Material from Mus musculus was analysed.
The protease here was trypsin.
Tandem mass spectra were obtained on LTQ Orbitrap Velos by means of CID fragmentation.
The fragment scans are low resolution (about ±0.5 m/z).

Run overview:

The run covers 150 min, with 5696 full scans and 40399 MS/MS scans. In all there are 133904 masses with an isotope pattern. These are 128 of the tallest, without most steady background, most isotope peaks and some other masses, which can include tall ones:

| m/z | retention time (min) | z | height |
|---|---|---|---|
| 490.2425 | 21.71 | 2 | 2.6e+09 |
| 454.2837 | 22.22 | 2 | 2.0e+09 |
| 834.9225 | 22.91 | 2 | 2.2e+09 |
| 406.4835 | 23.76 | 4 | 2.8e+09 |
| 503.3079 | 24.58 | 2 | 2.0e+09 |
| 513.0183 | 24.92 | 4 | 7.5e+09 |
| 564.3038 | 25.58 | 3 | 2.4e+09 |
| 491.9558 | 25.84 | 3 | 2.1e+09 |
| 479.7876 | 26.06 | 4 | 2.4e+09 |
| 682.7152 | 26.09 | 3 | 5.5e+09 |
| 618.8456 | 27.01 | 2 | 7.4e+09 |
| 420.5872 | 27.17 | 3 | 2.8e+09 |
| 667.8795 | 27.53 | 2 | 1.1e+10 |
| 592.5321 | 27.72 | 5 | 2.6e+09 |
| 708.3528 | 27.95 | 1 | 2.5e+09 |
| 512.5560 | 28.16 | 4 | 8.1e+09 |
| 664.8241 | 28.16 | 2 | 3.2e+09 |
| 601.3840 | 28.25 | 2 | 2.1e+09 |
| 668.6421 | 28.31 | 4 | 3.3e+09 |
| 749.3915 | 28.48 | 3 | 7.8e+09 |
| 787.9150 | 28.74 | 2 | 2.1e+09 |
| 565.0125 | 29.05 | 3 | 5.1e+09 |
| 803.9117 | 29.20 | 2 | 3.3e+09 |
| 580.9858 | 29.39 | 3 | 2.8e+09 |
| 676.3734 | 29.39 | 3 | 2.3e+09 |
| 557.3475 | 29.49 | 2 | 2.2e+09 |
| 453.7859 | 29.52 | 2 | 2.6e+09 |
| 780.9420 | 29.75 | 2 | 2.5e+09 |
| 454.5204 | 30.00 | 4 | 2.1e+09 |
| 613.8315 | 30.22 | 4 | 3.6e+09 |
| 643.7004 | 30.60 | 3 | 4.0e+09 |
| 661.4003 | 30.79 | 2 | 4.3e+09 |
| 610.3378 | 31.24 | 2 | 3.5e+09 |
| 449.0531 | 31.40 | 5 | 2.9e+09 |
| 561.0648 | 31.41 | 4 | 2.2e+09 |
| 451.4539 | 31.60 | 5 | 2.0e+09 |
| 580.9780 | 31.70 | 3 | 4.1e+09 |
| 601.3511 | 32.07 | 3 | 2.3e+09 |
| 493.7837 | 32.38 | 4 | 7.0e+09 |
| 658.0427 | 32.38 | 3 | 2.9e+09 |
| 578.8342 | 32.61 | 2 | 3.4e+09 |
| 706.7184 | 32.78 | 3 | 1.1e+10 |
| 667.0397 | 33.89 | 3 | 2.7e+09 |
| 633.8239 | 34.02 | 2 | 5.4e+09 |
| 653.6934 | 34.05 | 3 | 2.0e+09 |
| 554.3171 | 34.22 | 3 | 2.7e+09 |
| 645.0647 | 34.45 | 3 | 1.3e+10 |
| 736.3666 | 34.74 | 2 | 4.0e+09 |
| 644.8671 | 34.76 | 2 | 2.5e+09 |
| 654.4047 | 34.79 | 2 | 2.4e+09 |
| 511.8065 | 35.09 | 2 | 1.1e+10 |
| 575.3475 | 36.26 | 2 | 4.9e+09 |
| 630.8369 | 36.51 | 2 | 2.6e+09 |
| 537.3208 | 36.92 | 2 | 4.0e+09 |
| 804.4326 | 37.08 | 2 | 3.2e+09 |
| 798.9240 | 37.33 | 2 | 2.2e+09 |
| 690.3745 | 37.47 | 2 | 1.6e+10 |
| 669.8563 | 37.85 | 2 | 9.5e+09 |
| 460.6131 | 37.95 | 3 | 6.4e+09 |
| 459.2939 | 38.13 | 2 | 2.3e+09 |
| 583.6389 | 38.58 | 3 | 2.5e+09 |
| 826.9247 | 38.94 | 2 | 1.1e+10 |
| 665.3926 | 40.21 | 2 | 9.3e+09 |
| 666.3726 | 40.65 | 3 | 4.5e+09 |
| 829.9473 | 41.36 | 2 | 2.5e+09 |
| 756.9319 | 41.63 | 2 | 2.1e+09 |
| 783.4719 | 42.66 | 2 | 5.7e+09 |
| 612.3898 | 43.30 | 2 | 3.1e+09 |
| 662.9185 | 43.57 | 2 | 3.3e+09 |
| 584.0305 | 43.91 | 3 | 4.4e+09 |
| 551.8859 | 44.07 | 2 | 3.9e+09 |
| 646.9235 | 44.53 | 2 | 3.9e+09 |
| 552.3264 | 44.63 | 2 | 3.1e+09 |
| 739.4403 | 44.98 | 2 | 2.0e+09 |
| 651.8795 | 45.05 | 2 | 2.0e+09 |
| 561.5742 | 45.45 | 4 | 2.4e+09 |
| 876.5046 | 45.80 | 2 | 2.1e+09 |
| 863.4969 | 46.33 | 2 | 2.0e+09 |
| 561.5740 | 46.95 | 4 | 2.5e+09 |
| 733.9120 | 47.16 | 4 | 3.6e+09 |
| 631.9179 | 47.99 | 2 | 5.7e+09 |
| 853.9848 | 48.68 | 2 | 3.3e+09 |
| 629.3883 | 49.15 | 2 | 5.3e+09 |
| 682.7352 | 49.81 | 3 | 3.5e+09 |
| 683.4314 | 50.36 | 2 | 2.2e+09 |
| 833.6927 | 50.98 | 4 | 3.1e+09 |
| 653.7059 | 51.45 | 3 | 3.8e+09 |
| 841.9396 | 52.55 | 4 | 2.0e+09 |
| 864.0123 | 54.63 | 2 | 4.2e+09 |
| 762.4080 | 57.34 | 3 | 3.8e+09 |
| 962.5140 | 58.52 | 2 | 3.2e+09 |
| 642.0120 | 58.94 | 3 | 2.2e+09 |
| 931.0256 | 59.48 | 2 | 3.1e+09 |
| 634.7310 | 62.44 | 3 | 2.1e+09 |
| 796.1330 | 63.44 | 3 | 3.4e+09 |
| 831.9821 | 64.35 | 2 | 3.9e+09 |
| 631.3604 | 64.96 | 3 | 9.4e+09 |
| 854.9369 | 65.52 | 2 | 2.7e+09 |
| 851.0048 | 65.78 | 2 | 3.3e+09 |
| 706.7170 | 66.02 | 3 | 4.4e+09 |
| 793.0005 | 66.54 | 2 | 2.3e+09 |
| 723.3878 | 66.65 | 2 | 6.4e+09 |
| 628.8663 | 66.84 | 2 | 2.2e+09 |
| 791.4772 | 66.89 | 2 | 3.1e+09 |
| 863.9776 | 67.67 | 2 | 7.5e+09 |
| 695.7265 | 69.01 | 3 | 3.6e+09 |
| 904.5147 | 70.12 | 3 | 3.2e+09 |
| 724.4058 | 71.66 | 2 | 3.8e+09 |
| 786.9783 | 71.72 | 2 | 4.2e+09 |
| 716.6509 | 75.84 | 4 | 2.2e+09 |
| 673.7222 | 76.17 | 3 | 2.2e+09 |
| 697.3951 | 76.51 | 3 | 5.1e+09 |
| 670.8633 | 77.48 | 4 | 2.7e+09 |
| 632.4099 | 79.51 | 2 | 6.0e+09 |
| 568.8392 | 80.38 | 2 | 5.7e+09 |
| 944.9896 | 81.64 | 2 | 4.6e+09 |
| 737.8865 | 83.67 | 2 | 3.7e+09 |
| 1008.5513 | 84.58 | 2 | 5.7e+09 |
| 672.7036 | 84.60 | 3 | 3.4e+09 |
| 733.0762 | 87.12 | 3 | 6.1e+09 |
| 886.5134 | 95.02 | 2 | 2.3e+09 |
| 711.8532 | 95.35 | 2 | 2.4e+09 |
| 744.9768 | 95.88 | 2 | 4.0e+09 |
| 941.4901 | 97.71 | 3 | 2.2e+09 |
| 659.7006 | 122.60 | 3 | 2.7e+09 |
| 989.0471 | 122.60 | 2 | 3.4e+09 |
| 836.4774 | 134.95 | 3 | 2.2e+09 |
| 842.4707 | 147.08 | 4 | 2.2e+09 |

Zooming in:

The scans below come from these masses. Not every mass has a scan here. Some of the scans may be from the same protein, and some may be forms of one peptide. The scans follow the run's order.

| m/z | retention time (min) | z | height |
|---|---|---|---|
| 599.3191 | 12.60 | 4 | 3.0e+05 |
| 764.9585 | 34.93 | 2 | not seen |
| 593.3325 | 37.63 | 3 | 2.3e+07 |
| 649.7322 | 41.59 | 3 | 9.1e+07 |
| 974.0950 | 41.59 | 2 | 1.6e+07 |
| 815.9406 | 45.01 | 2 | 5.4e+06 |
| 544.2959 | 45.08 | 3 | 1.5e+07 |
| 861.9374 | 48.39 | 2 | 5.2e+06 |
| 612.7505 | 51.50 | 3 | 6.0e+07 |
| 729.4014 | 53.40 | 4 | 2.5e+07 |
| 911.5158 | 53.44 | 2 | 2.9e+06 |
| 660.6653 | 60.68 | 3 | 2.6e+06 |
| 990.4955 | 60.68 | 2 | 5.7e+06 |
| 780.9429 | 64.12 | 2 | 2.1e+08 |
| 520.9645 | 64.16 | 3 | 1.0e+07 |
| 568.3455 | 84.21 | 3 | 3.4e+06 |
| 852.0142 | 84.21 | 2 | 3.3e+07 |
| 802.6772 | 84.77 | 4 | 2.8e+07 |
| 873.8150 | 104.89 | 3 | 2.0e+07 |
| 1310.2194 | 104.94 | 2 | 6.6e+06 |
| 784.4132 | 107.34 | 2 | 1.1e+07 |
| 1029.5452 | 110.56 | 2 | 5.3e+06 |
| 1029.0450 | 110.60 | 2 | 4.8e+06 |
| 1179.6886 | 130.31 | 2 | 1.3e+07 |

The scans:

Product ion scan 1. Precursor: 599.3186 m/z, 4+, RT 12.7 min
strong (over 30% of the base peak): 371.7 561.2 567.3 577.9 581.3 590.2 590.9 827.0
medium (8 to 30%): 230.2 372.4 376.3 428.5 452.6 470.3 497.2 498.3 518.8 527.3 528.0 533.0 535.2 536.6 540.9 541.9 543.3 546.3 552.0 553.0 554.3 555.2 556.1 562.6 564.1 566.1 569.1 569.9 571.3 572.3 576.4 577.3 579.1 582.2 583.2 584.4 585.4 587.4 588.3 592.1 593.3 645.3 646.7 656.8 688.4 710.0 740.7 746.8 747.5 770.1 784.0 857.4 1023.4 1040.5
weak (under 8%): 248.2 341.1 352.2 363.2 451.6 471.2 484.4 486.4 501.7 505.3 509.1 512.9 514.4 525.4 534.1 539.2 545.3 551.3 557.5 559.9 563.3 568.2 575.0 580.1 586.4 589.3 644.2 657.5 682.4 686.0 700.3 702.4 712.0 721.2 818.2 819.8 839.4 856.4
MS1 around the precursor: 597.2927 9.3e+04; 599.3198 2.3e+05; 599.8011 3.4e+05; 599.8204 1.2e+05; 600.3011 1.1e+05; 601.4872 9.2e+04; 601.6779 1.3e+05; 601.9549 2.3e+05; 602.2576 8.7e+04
Call: [+229.1629]-QRLDNPEPISNGRPQSNSR
P(correct): 99%
Alternative assignments: none close
Peak annotations:
b4^2	371.7
y3	376.3
a2	486.4
b2	514.4
b7^2	541.9
y10^2 or y15^3	552.0
y16^3 or b8^2	590.2
y12^2	656.8
y6	688.4
b11^2	747.5
y14^2	770.1
y15^2	827.0
b5-NH3	839.4
b5	856.4

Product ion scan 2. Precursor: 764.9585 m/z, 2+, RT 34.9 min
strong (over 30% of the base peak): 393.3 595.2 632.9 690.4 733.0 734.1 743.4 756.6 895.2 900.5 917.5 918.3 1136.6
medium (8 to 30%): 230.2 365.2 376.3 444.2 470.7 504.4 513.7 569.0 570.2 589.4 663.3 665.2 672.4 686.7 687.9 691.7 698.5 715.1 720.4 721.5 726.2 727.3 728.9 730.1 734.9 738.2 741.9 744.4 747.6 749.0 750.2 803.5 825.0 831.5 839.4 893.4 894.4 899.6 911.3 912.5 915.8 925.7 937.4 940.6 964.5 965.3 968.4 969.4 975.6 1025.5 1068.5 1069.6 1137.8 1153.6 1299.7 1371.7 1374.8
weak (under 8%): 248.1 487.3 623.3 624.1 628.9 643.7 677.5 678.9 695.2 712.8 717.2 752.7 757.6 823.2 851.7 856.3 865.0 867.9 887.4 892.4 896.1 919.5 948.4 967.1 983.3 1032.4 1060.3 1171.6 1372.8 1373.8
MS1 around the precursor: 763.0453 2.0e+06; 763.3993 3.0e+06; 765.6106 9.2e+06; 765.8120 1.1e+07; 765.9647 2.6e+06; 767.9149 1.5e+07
Call: [+229.1629]-YPVHLWQK[+229.1629]
P(correct): 99%
Alternative assignments: none close
Peak annotations:
a1	365.2
y1	376.3
b1	393.3
y2-NH3	487.3
y2	504.4
y7^2	569.0
b3	589.4
y3-H2O	672.4
y3	690.4
a4	698.5
y4	803.5
b5	839.4
y5	940.6
b6	1025.5
y7	1136.6
y7+i	1137.8
b7	1153.6

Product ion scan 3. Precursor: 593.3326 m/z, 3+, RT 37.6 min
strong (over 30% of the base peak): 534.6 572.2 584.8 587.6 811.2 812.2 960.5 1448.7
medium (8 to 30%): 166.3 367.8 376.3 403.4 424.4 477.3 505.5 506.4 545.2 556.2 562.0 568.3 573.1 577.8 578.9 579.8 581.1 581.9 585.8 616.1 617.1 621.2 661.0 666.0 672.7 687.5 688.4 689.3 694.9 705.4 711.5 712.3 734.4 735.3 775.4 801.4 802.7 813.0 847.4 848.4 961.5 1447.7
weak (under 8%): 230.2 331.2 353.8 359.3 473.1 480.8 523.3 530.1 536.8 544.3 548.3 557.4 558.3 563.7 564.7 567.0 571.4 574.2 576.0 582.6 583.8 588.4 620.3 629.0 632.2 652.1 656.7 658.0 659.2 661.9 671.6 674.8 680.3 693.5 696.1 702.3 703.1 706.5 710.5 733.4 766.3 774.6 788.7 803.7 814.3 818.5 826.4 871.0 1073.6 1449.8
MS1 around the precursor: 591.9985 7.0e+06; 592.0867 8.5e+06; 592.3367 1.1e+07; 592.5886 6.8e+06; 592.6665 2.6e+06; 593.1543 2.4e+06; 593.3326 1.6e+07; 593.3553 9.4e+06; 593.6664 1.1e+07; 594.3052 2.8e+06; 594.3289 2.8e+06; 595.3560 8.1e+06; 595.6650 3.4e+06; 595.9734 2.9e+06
Call: [+229.1629]-EFNNLLITGTDRR
P(correct): 99%
Alternative assignments: none close
Peak annotations:
y2^2	166.3
b1	359.3
b4^2	367.8
b5^2	424.4
b6^2	480.8
b2	506.4
b8-H2O^2	578.9
b3	620.3
y6	705.4
y12^2	710.5
b4	734.4
b4+i	735.3
b12^2	802.7
y7	818.5
b5	847.4
b6	960.5
b6+i	961.5
b7	1073.6
b11	1447.7

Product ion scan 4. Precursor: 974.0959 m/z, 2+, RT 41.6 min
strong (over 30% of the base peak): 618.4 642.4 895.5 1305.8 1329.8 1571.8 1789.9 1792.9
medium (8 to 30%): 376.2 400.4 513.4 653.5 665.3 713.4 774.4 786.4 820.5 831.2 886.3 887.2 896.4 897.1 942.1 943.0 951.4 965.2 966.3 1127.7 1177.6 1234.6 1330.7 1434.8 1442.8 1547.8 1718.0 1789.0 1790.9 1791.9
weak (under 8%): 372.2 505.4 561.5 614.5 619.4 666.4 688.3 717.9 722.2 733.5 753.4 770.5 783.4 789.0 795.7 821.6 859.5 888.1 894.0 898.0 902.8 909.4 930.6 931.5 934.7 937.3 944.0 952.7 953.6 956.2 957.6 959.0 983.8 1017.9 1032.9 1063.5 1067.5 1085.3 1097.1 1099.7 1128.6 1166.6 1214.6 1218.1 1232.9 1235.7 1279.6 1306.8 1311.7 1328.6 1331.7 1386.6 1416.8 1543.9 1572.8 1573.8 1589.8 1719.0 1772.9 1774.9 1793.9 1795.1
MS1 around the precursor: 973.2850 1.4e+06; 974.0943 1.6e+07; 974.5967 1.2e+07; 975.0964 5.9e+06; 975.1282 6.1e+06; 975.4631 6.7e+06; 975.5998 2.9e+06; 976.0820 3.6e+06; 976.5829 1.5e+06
Call: [+229.1629]-GLLEAGK[+229.1629]SDLEK[+229.1629]
P(correct): 99%
Alternative assignments: none close
Peak annotations:
a2	372.2
y1	376.2
b2	400.4
y2	505.4
b3	513.4
a4	614.5
y3	618.4
y3+i	619.4
b4	642.4
y8^2	653.5
b9^2	665.3
b5	713.4
y9^2	717.9
y4	733.5
b6	770.5
y10^2	774.4
b11^2	786.4
y5	820.5
y5+i	821.6
y11^2	831.2
parent-H2O^2	965.2
a7	1099.7
b7	1127.7
b7+i	1128.6
y6	1177.6
b8	1214.6
y7	1234.6
y7+i	1235.7
y8	1305.8
y8+i	1306.8
b9-H2O	1311.7
b9	1329.8
b9+i	1330.7
y9-H2O	1416.8
y9	1434.8
b10	1442.8
a11	1543.9
y10	1547.8
b11	1571.8
b11+i	1572.8

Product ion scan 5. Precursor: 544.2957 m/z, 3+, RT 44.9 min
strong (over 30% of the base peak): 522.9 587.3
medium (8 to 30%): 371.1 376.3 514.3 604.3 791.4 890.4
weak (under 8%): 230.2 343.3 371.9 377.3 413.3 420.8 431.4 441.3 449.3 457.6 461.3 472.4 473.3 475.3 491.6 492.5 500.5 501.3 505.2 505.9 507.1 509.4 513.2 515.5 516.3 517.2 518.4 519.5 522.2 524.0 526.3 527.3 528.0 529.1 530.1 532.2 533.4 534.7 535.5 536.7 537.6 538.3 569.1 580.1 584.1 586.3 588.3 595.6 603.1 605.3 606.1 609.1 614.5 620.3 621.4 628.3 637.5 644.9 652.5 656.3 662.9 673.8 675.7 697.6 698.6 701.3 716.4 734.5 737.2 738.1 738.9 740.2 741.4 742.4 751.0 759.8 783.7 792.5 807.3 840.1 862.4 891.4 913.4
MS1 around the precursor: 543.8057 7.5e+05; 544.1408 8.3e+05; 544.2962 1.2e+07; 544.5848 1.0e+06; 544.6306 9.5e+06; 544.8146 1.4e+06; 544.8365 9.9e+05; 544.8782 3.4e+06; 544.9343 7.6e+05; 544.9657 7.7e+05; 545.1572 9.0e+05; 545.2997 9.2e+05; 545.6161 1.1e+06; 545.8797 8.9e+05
Call: [+229.1629]-IEDFGVHC[+125.0477]K[+229.1629]
P(correct): 99%
Alternative assignments: none close
Peak annotations:
y3^2	371.1
y1	376.3
y1+i	377.3
y4^2	420.8
y5^2	449.3
b2	472.4
b7^2	514.3
y6^2	522.9
y2-H2O	586.3
b3	587.3
b3+i	588.3
y2	604.3
y2+i	605.3
b8^2	628.3
y3	741.4
y3+i	742.4
b5	791.4
b5+i	792.5
b6	890.4
b6+i	891.4

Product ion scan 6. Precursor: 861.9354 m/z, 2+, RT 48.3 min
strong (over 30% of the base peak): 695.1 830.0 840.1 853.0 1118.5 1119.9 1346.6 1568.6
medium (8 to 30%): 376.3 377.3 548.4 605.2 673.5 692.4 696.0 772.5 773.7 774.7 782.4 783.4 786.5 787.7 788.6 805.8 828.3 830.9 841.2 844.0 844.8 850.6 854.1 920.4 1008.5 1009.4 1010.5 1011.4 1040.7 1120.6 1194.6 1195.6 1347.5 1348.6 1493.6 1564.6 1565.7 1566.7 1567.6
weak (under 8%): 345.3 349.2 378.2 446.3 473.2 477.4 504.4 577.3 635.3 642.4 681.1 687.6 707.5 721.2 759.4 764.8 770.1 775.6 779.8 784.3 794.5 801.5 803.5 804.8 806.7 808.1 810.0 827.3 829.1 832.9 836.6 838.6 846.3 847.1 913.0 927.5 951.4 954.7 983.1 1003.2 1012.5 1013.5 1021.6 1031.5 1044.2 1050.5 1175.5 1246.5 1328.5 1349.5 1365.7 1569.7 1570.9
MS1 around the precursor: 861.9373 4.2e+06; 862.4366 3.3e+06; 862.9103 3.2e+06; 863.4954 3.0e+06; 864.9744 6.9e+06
Call: [+229.1629]-FC[+125.0477]PTC[+125.0477]GSATK[+229.1629]
P(correct): 99%
Alternative assignments: none close
Peak annotations:
a1	349.2
y1	376.3
b1	377.3
b1+i	378.2
y2	477.4
y3	548.4
a2	577.3
b2	605.2
y4	635.3
y5	692.4
parent-H2O^2	853.0
y6	920.4
y7	1021.6
b5	1031.5
y8	1118.5
b7	1175.5
b8	1246.5
y9	1346.6

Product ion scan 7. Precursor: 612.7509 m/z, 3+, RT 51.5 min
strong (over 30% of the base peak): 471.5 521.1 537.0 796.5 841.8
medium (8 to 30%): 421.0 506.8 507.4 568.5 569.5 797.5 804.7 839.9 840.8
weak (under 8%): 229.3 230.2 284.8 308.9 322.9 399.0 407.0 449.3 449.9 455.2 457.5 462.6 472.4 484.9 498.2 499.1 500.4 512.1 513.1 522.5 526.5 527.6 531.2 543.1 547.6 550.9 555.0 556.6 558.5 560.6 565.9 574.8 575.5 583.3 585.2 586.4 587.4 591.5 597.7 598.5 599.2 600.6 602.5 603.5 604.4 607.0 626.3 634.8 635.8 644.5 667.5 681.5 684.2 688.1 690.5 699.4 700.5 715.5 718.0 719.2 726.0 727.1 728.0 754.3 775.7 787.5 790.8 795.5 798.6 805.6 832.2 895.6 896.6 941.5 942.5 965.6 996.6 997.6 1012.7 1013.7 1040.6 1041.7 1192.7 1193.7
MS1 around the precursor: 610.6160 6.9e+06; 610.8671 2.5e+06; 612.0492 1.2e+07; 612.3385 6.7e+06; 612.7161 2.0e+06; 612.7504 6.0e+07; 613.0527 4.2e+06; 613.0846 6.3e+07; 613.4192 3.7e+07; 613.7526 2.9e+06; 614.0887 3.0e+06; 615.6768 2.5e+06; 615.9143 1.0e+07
Call: [+229.1629]-GK[+229.1629]PVTVPLK[+229.1629]PL
P(correct): 99%
Alternative assignments: none close
Peak annotations:
y2	229.3
b2^2	322.9
y5^2	399.0
b4^2	421.0
b5^2	471.5
b6^2	521.1
b9^3	537.0
y3-H2O	568.5
y3	586.4
y3+i	587.4
b2	644.5
y4	699.4
y4+i	700.5
y5	796.5
y5+i	797.5
b9^2	804.7
b4	840.8
y6	895.6
b5	941.5
y7	996.6
b6	1040.6

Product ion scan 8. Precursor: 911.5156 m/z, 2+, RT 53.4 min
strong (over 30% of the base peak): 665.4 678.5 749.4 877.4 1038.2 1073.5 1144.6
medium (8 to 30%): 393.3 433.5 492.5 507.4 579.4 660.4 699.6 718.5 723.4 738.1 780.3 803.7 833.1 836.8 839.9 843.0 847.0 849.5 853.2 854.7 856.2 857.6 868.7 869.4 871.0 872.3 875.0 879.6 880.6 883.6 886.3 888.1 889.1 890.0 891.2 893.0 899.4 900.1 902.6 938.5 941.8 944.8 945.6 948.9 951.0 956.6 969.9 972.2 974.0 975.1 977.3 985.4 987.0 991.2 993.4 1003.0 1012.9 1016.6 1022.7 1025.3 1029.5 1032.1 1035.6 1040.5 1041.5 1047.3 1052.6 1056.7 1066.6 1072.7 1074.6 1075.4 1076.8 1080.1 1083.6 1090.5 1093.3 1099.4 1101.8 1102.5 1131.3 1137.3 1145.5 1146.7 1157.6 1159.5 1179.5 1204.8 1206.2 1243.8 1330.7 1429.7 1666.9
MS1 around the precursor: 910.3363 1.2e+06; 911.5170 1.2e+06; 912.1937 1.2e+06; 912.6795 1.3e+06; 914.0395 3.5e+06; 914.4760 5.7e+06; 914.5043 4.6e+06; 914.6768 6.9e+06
Call: [+229.1629]-YVSVAPVPDTMGK[+229.1629]
P(correct): 99%
Alternative assignments: none close
Peak annotations:
b1	393.3
b3	579.4
b4-H2O	660.4
y4	665.4
b4	678.5
b5	749.4
y5	780.3
y6	877.4
parent-H2O^2	902.6
b7	945.6
y8	1073.5
y8+i	1074.6
y9	1144.6
y9+i	1145.5
b9	1157.6
y10	1243.8
y11	1330.7
y12	1429.7

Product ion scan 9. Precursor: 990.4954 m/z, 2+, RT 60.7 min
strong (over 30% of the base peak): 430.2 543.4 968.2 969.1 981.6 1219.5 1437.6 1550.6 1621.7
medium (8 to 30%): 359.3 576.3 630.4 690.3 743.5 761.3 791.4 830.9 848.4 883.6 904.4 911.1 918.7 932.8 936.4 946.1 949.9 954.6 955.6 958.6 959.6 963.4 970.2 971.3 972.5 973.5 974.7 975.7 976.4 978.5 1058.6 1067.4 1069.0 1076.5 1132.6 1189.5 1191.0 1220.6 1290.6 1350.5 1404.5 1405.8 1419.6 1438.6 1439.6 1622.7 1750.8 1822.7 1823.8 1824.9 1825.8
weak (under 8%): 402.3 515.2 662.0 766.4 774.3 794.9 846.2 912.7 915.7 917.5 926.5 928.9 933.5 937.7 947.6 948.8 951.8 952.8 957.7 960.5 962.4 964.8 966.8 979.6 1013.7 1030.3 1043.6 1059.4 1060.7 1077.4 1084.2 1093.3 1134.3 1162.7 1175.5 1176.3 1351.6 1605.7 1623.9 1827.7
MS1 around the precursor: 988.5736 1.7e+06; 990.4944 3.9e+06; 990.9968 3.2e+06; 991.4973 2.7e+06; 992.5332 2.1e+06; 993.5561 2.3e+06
Call: [+229.1629]-EAISMSC[+125.0477]ITNGSGISR
P(correct): 99%
Alternative assignments: none close
Peak annotations:
b1	359.3
a2	402.3
b2	430.2
a3	515.2
b3	543.4
y6	576.3
b4	630.4
y7	690.3
b5-H2O	743.5
b5	761.3
y8-NH3	774.3
y8	791.4
b6	848.4
y9	904.4
parent-H2O^2	981.6
b7	1076.5
b7+i	1077.4
y10	1132.6
b8	1189.5
y11	1219.5
y11+i	1220.6
b9	1290.6
y12	1350.5
y12+i	1351.6
b10	1404.5
y13-H2O	1419.6
y13	1437.6
y13+i	1438.6
y14	1550.6
b13	1605.7
y15	1621.7
y15+i	1622.7

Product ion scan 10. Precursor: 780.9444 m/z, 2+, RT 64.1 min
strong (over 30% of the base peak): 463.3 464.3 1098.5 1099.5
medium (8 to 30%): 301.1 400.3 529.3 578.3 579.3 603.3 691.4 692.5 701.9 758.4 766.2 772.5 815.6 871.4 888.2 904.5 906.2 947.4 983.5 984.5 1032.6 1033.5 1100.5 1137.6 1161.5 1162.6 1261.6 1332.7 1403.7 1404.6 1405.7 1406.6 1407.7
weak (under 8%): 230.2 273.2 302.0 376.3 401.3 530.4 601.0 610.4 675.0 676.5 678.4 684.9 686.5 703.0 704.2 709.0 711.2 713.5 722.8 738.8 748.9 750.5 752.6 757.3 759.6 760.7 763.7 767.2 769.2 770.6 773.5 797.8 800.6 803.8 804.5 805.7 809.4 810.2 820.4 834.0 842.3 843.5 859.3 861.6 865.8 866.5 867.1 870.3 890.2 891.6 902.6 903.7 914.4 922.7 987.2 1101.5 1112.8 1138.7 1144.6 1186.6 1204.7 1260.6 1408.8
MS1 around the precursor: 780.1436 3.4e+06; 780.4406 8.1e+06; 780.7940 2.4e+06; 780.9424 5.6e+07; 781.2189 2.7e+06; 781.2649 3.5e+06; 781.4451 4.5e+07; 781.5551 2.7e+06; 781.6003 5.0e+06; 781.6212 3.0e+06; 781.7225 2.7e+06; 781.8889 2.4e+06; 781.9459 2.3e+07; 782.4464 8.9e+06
Call: [+229.1629]-AVEC[+125.0477]LLDSK[+229.1629]
P(correct): 99%
Alternative assignments: none close
Peak annotations:
a1	273.2
b1	301.1
y1	376.3
b2	400.3
y2	463.3
b3	529.3
y3	578.3
y4	691.4
b4	757.3
y5	804.5
b6	983.5
y6	1032.6
b7	1098.5
y7-NH3	1144.6
y7	1161.5
y8	1260.6

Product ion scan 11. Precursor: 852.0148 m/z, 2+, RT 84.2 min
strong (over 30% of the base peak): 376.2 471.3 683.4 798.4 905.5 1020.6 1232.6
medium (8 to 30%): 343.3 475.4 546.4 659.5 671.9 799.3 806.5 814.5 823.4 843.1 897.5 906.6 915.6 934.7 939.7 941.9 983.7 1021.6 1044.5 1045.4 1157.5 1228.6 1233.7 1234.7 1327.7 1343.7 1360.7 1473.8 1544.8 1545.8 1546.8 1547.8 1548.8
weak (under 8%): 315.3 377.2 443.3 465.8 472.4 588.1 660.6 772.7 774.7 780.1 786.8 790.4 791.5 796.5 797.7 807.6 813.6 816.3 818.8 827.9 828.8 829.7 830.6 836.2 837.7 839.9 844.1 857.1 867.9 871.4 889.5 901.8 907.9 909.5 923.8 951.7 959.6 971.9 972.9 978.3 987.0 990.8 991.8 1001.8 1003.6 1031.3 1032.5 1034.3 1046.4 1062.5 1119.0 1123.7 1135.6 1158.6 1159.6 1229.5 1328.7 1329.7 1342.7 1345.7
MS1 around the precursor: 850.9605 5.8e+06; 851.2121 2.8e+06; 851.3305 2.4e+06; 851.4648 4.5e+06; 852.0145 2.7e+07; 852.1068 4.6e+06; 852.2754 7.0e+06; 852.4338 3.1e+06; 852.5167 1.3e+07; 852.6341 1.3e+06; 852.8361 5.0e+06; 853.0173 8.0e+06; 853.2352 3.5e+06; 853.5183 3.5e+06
Call: [+229.1629]-LQPDDVFIAVK[+229.1629]
P(correct): 99%
Alternative assignments: none close
Peak annotations:
a1	315.3
b1	343.3
y1	376.2
y1+i	377.2
a2	443.3
b2	471.3
b2+i	472.4
y2	475.4
y3	546.4
y4	659.5
y4+i	660.6
y10-H2O^2	671.9
b4	683.4
b5	798.4
b5+i	799.3
y5	806.5
y5+i	807.6
parent-H2O^2	843.1
b6	897.5
y6	905.5
y6+i	906.6
y7-NH3	1003.6
y7	1020.6
y7+i	1021.6
b7	1044.5
b7+i	1045.4
y8	1135.6
b8	1157.5
b8+i	1158.6
b9	1228.6
b9+i	1229.5
y9	1232.6
y9+i	1233.7
b10	1327.7
b10+i	1328.7
y10-H2O	1342.7
y10-NH3	1343.7
y10	1360.7

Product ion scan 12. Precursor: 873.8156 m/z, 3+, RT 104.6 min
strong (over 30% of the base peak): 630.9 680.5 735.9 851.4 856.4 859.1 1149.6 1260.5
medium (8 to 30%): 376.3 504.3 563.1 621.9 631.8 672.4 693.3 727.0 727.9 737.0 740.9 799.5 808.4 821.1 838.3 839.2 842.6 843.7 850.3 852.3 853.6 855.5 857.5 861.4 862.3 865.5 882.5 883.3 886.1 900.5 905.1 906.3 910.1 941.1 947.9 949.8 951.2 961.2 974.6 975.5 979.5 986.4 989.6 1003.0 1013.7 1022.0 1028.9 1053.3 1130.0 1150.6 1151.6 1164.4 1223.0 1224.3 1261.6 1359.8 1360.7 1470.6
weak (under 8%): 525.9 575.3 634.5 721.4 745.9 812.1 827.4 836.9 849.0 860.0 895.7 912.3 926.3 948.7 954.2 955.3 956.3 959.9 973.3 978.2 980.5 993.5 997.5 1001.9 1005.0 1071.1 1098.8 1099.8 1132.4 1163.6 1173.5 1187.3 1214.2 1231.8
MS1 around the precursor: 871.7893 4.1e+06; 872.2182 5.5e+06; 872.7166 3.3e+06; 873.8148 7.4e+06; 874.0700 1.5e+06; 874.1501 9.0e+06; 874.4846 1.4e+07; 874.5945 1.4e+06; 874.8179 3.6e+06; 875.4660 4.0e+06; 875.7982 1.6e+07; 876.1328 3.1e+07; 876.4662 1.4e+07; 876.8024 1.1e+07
Call: [+229.1629]-LELSPSPPVPLPALNGSSADSSVR
P(correct): 99%
Alternative assignments: none close
Peak annotations:
y5	563.1
y13^2	630.9
b4	672.4
b11^2	680.5
y7	721.4
y15^2	735.9
y8	808.4
b14-H2O^2	812.1
b14^2	821.1
b6	856.4
b6+i	857.5
y9	865.5
y18^2	882.5
b17-H2O^2	941.1
y20^2	974.6
y10	979.5
y10+i	980.5
b18^2	993.5
b19^2	1028.9
b21^2 or y23-H2O^2	1130.0
b9	1149.6
b9+i	1150.6
y12	1163.6
b22^2	1173.5
b23-H2O^2	1214.2
y13	1260.5
y13+i	1261.6
b11	1359.8
b11+i	1360.7
y15	1470.6

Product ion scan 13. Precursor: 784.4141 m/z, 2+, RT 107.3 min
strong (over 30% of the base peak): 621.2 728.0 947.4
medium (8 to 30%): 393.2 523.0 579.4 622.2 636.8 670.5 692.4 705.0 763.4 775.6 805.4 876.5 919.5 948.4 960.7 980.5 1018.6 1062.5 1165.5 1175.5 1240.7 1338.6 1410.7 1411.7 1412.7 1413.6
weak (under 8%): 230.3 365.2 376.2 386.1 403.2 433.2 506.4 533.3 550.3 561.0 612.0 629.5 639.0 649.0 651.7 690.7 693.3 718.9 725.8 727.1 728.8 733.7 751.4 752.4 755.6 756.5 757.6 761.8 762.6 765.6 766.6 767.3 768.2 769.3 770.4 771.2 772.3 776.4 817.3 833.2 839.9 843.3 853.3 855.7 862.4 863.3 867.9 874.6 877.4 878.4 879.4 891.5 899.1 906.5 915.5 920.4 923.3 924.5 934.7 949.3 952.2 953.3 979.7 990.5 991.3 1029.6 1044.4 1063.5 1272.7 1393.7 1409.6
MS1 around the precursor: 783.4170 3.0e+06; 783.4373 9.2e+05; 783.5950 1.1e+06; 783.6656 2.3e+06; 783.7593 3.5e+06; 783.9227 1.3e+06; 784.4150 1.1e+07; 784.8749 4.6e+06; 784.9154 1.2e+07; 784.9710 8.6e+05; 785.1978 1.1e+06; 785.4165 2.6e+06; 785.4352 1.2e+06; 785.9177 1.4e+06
Call: [+229.1629]-YLDALNVFC[+125.0477]R
P(correct): 99%
Alternative assignments: none close
Peak annotations:
a1	365.2
y2-NH3	386.1
b1	393.2
y2	403.2
b2	506.4
y3-NH3	533.3
y3	550.3
y9-H2O^2	579.4
b3	621.2
b3+i	622.2
b4	692.4
b4+i	693.3
y5	763.4
parent-H2O^2	775.6
b5	805.4
y6	876.5
y6+i	877.4
b6	919.5
b6+i	920.4
y7	947.4
y7+i	948.4
b7	1018.6
y8-H2O	1044.4
y8	1062.5
y8+i	1063.5
b8	1165.5
y9	1175.5
b9	1393.7

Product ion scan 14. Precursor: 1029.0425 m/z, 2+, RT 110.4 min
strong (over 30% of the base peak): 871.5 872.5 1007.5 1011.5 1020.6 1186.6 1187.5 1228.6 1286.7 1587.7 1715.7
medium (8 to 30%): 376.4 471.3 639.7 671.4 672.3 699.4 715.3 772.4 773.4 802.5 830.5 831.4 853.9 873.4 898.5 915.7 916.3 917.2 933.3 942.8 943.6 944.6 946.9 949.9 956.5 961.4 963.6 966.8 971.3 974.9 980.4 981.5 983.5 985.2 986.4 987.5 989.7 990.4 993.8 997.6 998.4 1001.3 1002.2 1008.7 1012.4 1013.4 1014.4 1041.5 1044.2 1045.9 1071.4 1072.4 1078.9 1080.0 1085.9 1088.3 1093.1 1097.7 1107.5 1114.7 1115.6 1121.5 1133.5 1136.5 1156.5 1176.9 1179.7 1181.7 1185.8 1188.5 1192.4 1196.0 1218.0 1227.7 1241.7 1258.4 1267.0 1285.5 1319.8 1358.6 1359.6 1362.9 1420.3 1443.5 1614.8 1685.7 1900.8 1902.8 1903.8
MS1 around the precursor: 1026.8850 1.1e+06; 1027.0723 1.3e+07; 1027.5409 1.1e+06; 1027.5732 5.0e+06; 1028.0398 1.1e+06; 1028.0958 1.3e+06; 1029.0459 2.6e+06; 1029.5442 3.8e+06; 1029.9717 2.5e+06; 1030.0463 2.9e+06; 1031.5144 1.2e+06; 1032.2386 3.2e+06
Call: [+229.1629]-IQC[+125.0477]MLQDVGSALATPR
P(correct): 99%
Alternative assignments: none close
Peak annotations:
b2	471.3
a3	671.4
b3	699.4
y7	715.3
y8	772.4
y8+i	773.4
a4	802.5
b4	830.5
b4+i	831.4
y9	871.5
b5	943.6
y10	986.4
y10+i	987.5
y11	1114.7
y11+i	1115.6
b7	1186.6
y12	1227.7
y13	1358.6

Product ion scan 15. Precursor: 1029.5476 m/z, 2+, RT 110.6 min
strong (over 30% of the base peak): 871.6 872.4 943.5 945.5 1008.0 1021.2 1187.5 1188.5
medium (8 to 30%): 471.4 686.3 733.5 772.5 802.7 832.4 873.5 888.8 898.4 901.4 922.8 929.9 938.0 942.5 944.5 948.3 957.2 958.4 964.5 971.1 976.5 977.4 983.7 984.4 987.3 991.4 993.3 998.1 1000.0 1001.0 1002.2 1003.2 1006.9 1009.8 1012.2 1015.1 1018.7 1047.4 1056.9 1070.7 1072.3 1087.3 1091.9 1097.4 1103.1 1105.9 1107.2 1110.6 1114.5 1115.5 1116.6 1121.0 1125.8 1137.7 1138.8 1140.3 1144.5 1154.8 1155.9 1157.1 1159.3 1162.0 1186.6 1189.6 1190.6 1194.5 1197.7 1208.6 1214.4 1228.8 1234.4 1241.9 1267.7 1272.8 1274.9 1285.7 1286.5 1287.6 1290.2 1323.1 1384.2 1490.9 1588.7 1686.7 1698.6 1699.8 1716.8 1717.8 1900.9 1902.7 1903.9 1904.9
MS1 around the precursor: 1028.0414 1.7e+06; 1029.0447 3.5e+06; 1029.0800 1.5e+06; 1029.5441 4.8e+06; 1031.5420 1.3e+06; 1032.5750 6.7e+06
Call: not identified

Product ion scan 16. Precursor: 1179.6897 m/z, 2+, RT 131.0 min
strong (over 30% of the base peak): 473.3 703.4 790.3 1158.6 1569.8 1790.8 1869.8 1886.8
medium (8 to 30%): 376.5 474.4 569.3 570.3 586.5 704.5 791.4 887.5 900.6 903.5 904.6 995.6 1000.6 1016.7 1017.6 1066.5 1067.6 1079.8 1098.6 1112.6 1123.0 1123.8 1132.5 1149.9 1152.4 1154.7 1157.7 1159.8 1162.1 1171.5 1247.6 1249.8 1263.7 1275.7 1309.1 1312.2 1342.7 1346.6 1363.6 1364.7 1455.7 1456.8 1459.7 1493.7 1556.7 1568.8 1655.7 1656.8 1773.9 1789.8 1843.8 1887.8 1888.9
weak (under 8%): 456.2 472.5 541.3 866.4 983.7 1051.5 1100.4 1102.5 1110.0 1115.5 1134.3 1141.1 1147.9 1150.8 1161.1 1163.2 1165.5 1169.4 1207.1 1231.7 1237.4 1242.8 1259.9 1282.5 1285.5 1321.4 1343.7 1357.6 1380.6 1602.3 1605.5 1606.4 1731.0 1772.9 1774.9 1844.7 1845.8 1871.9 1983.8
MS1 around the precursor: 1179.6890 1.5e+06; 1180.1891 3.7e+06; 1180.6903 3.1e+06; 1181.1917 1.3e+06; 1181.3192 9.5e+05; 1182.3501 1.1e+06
Call: [+229.1629]-EPIPSLEAIYLLSPTEK[+229.1629]
P(correct): 99%
Alternative assignments: none close
Peak annotations:
b2	456.2
a3	541.3
b3	569.3
y4	703.4
y4+i	704.5
y5	790.3
y5+i	791.4
b6	866.4
y6	903.5
y6+i	904.6
b7	995.6
y16^2	1000.6
y7	1016.7
b8	1066.5
parent-NH3^2	1171.5
y9-NH3	1275.7
b10	1342.7
b10+i	1343.7
y10	1363.6
b11	1455.7
b12	1568.8
b13	1655.7
y14-NH3	1772.9
y14	1789.8

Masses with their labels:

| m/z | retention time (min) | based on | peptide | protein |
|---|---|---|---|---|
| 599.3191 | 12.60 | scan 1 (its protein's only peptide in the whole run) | [+229.1629]-QRLDNPEPISNGRPQSNSR | Psen1 (rests on one peptide) |
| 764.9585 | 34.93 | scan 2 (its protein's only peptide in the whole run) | [+229.1629]-YPVHLWQK[+229.1629] | Mrpl28 (rests on one peptide) |
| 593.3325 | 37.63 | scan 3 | [+229.1629]-EFNNLLITGTDRR | Ppfia1 |
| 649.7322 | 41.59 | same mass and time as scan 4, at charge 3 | [+229.1629]-GLLEAGK[+229.1629]SDLEK[+229.1629] | Cd1d1 (or a close relative) |
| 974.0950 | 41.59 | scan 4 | [+229.1629]-GLLEAGK[+229.1629]SDLEK[+229.1629] | Cd1d1 (or a close relative) |
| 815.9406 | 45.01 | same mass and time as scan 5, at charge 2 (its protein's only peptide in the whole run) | [+229.1629]-IEDFGVHC[+125.0477]K[+229.1629] | Cops5 (rests on one peptide) |
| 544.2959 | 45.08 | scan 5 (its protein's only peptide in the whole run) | [+229.1629]-IEDFGVHC[+125.0477]K[+229.1629] | Cops5 (rests on one peptide) |
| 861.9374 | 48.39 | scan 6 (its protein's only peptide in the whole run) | [+229.1629]-FC[+125.0477]PTC[+125.0477]GSATK[+229.1629] | Nudt12 (rests on one peptide) |
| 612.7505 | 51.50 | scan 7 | [+229.1629]-GK[+229.1629]PVTVPLK[+229.1629]PL | Adhfe1 |
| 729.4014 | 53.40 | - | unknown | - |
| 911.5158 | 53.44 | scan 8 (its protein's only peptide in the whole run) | [+229.1629]-YVSVAPVPDTMGK[+229.1629] | Smg6 (rests on one peptide) |
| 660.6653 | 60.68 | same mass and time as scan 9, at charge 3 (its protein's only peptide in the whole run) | [+229.1629]-EAISMSC[+125.0477]ITNGSGISR | Eml4 (rests on one peptide) |
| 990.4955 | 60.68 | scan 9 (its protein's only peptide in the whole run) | [+229.1629]-EAISMSC[+125.0477]ITNGSGISR | Eml4 (rests on one peptide) |
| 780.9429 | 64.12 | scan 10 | [+229.1629]-AVEC[+125.0477]LLDSK[+229.1629] | Sec62 |
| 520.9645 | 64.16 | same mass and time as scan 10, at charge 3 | [+229.1629]-AVEC[+125.0477]LLDSK[+229.1629] | Sec62 |
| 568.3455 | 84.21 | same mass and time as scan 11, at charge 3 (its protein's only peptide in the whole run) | [+229.1629]-LQPDDVFIAVK[+229.1629] | Rfng (rests on one peptide) |
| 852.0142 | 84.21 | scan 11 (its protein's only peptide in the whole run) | [+229.1629]-LQPDDVFIAVK[+229.1629] | Rfng (rests on one peptide) |
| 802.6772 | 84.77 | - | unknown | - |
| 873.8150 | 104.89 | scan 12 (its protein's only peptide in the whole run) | [+229.1629]-LELSPSPPVPLPALNGSSADSSVR | Slc35b1 (rests on one peptide) |
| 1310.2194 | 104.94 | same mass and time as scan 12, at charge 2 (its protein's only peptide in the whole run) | [+229.1629]-LELSPSPPVPLPALNGSSADSSVR | Slc35b1 (rests on one peptide) |
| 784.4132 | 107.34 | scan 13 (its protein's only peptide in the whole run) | [+229.1629]-YLDALNVFC[+125.0477]R | Garre1 (rests on one peptide) |
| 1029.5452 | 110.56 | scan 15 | unknown | - |
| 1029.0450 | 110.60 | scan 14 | [+229.1629]-IQC[+125.0477]MLQDVGSALATPR | Mmab |
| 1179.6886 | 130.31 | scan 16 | [+229.1629]-EPIPSLEAIYLLSPTEK[+229.1629] | Stxbp2 |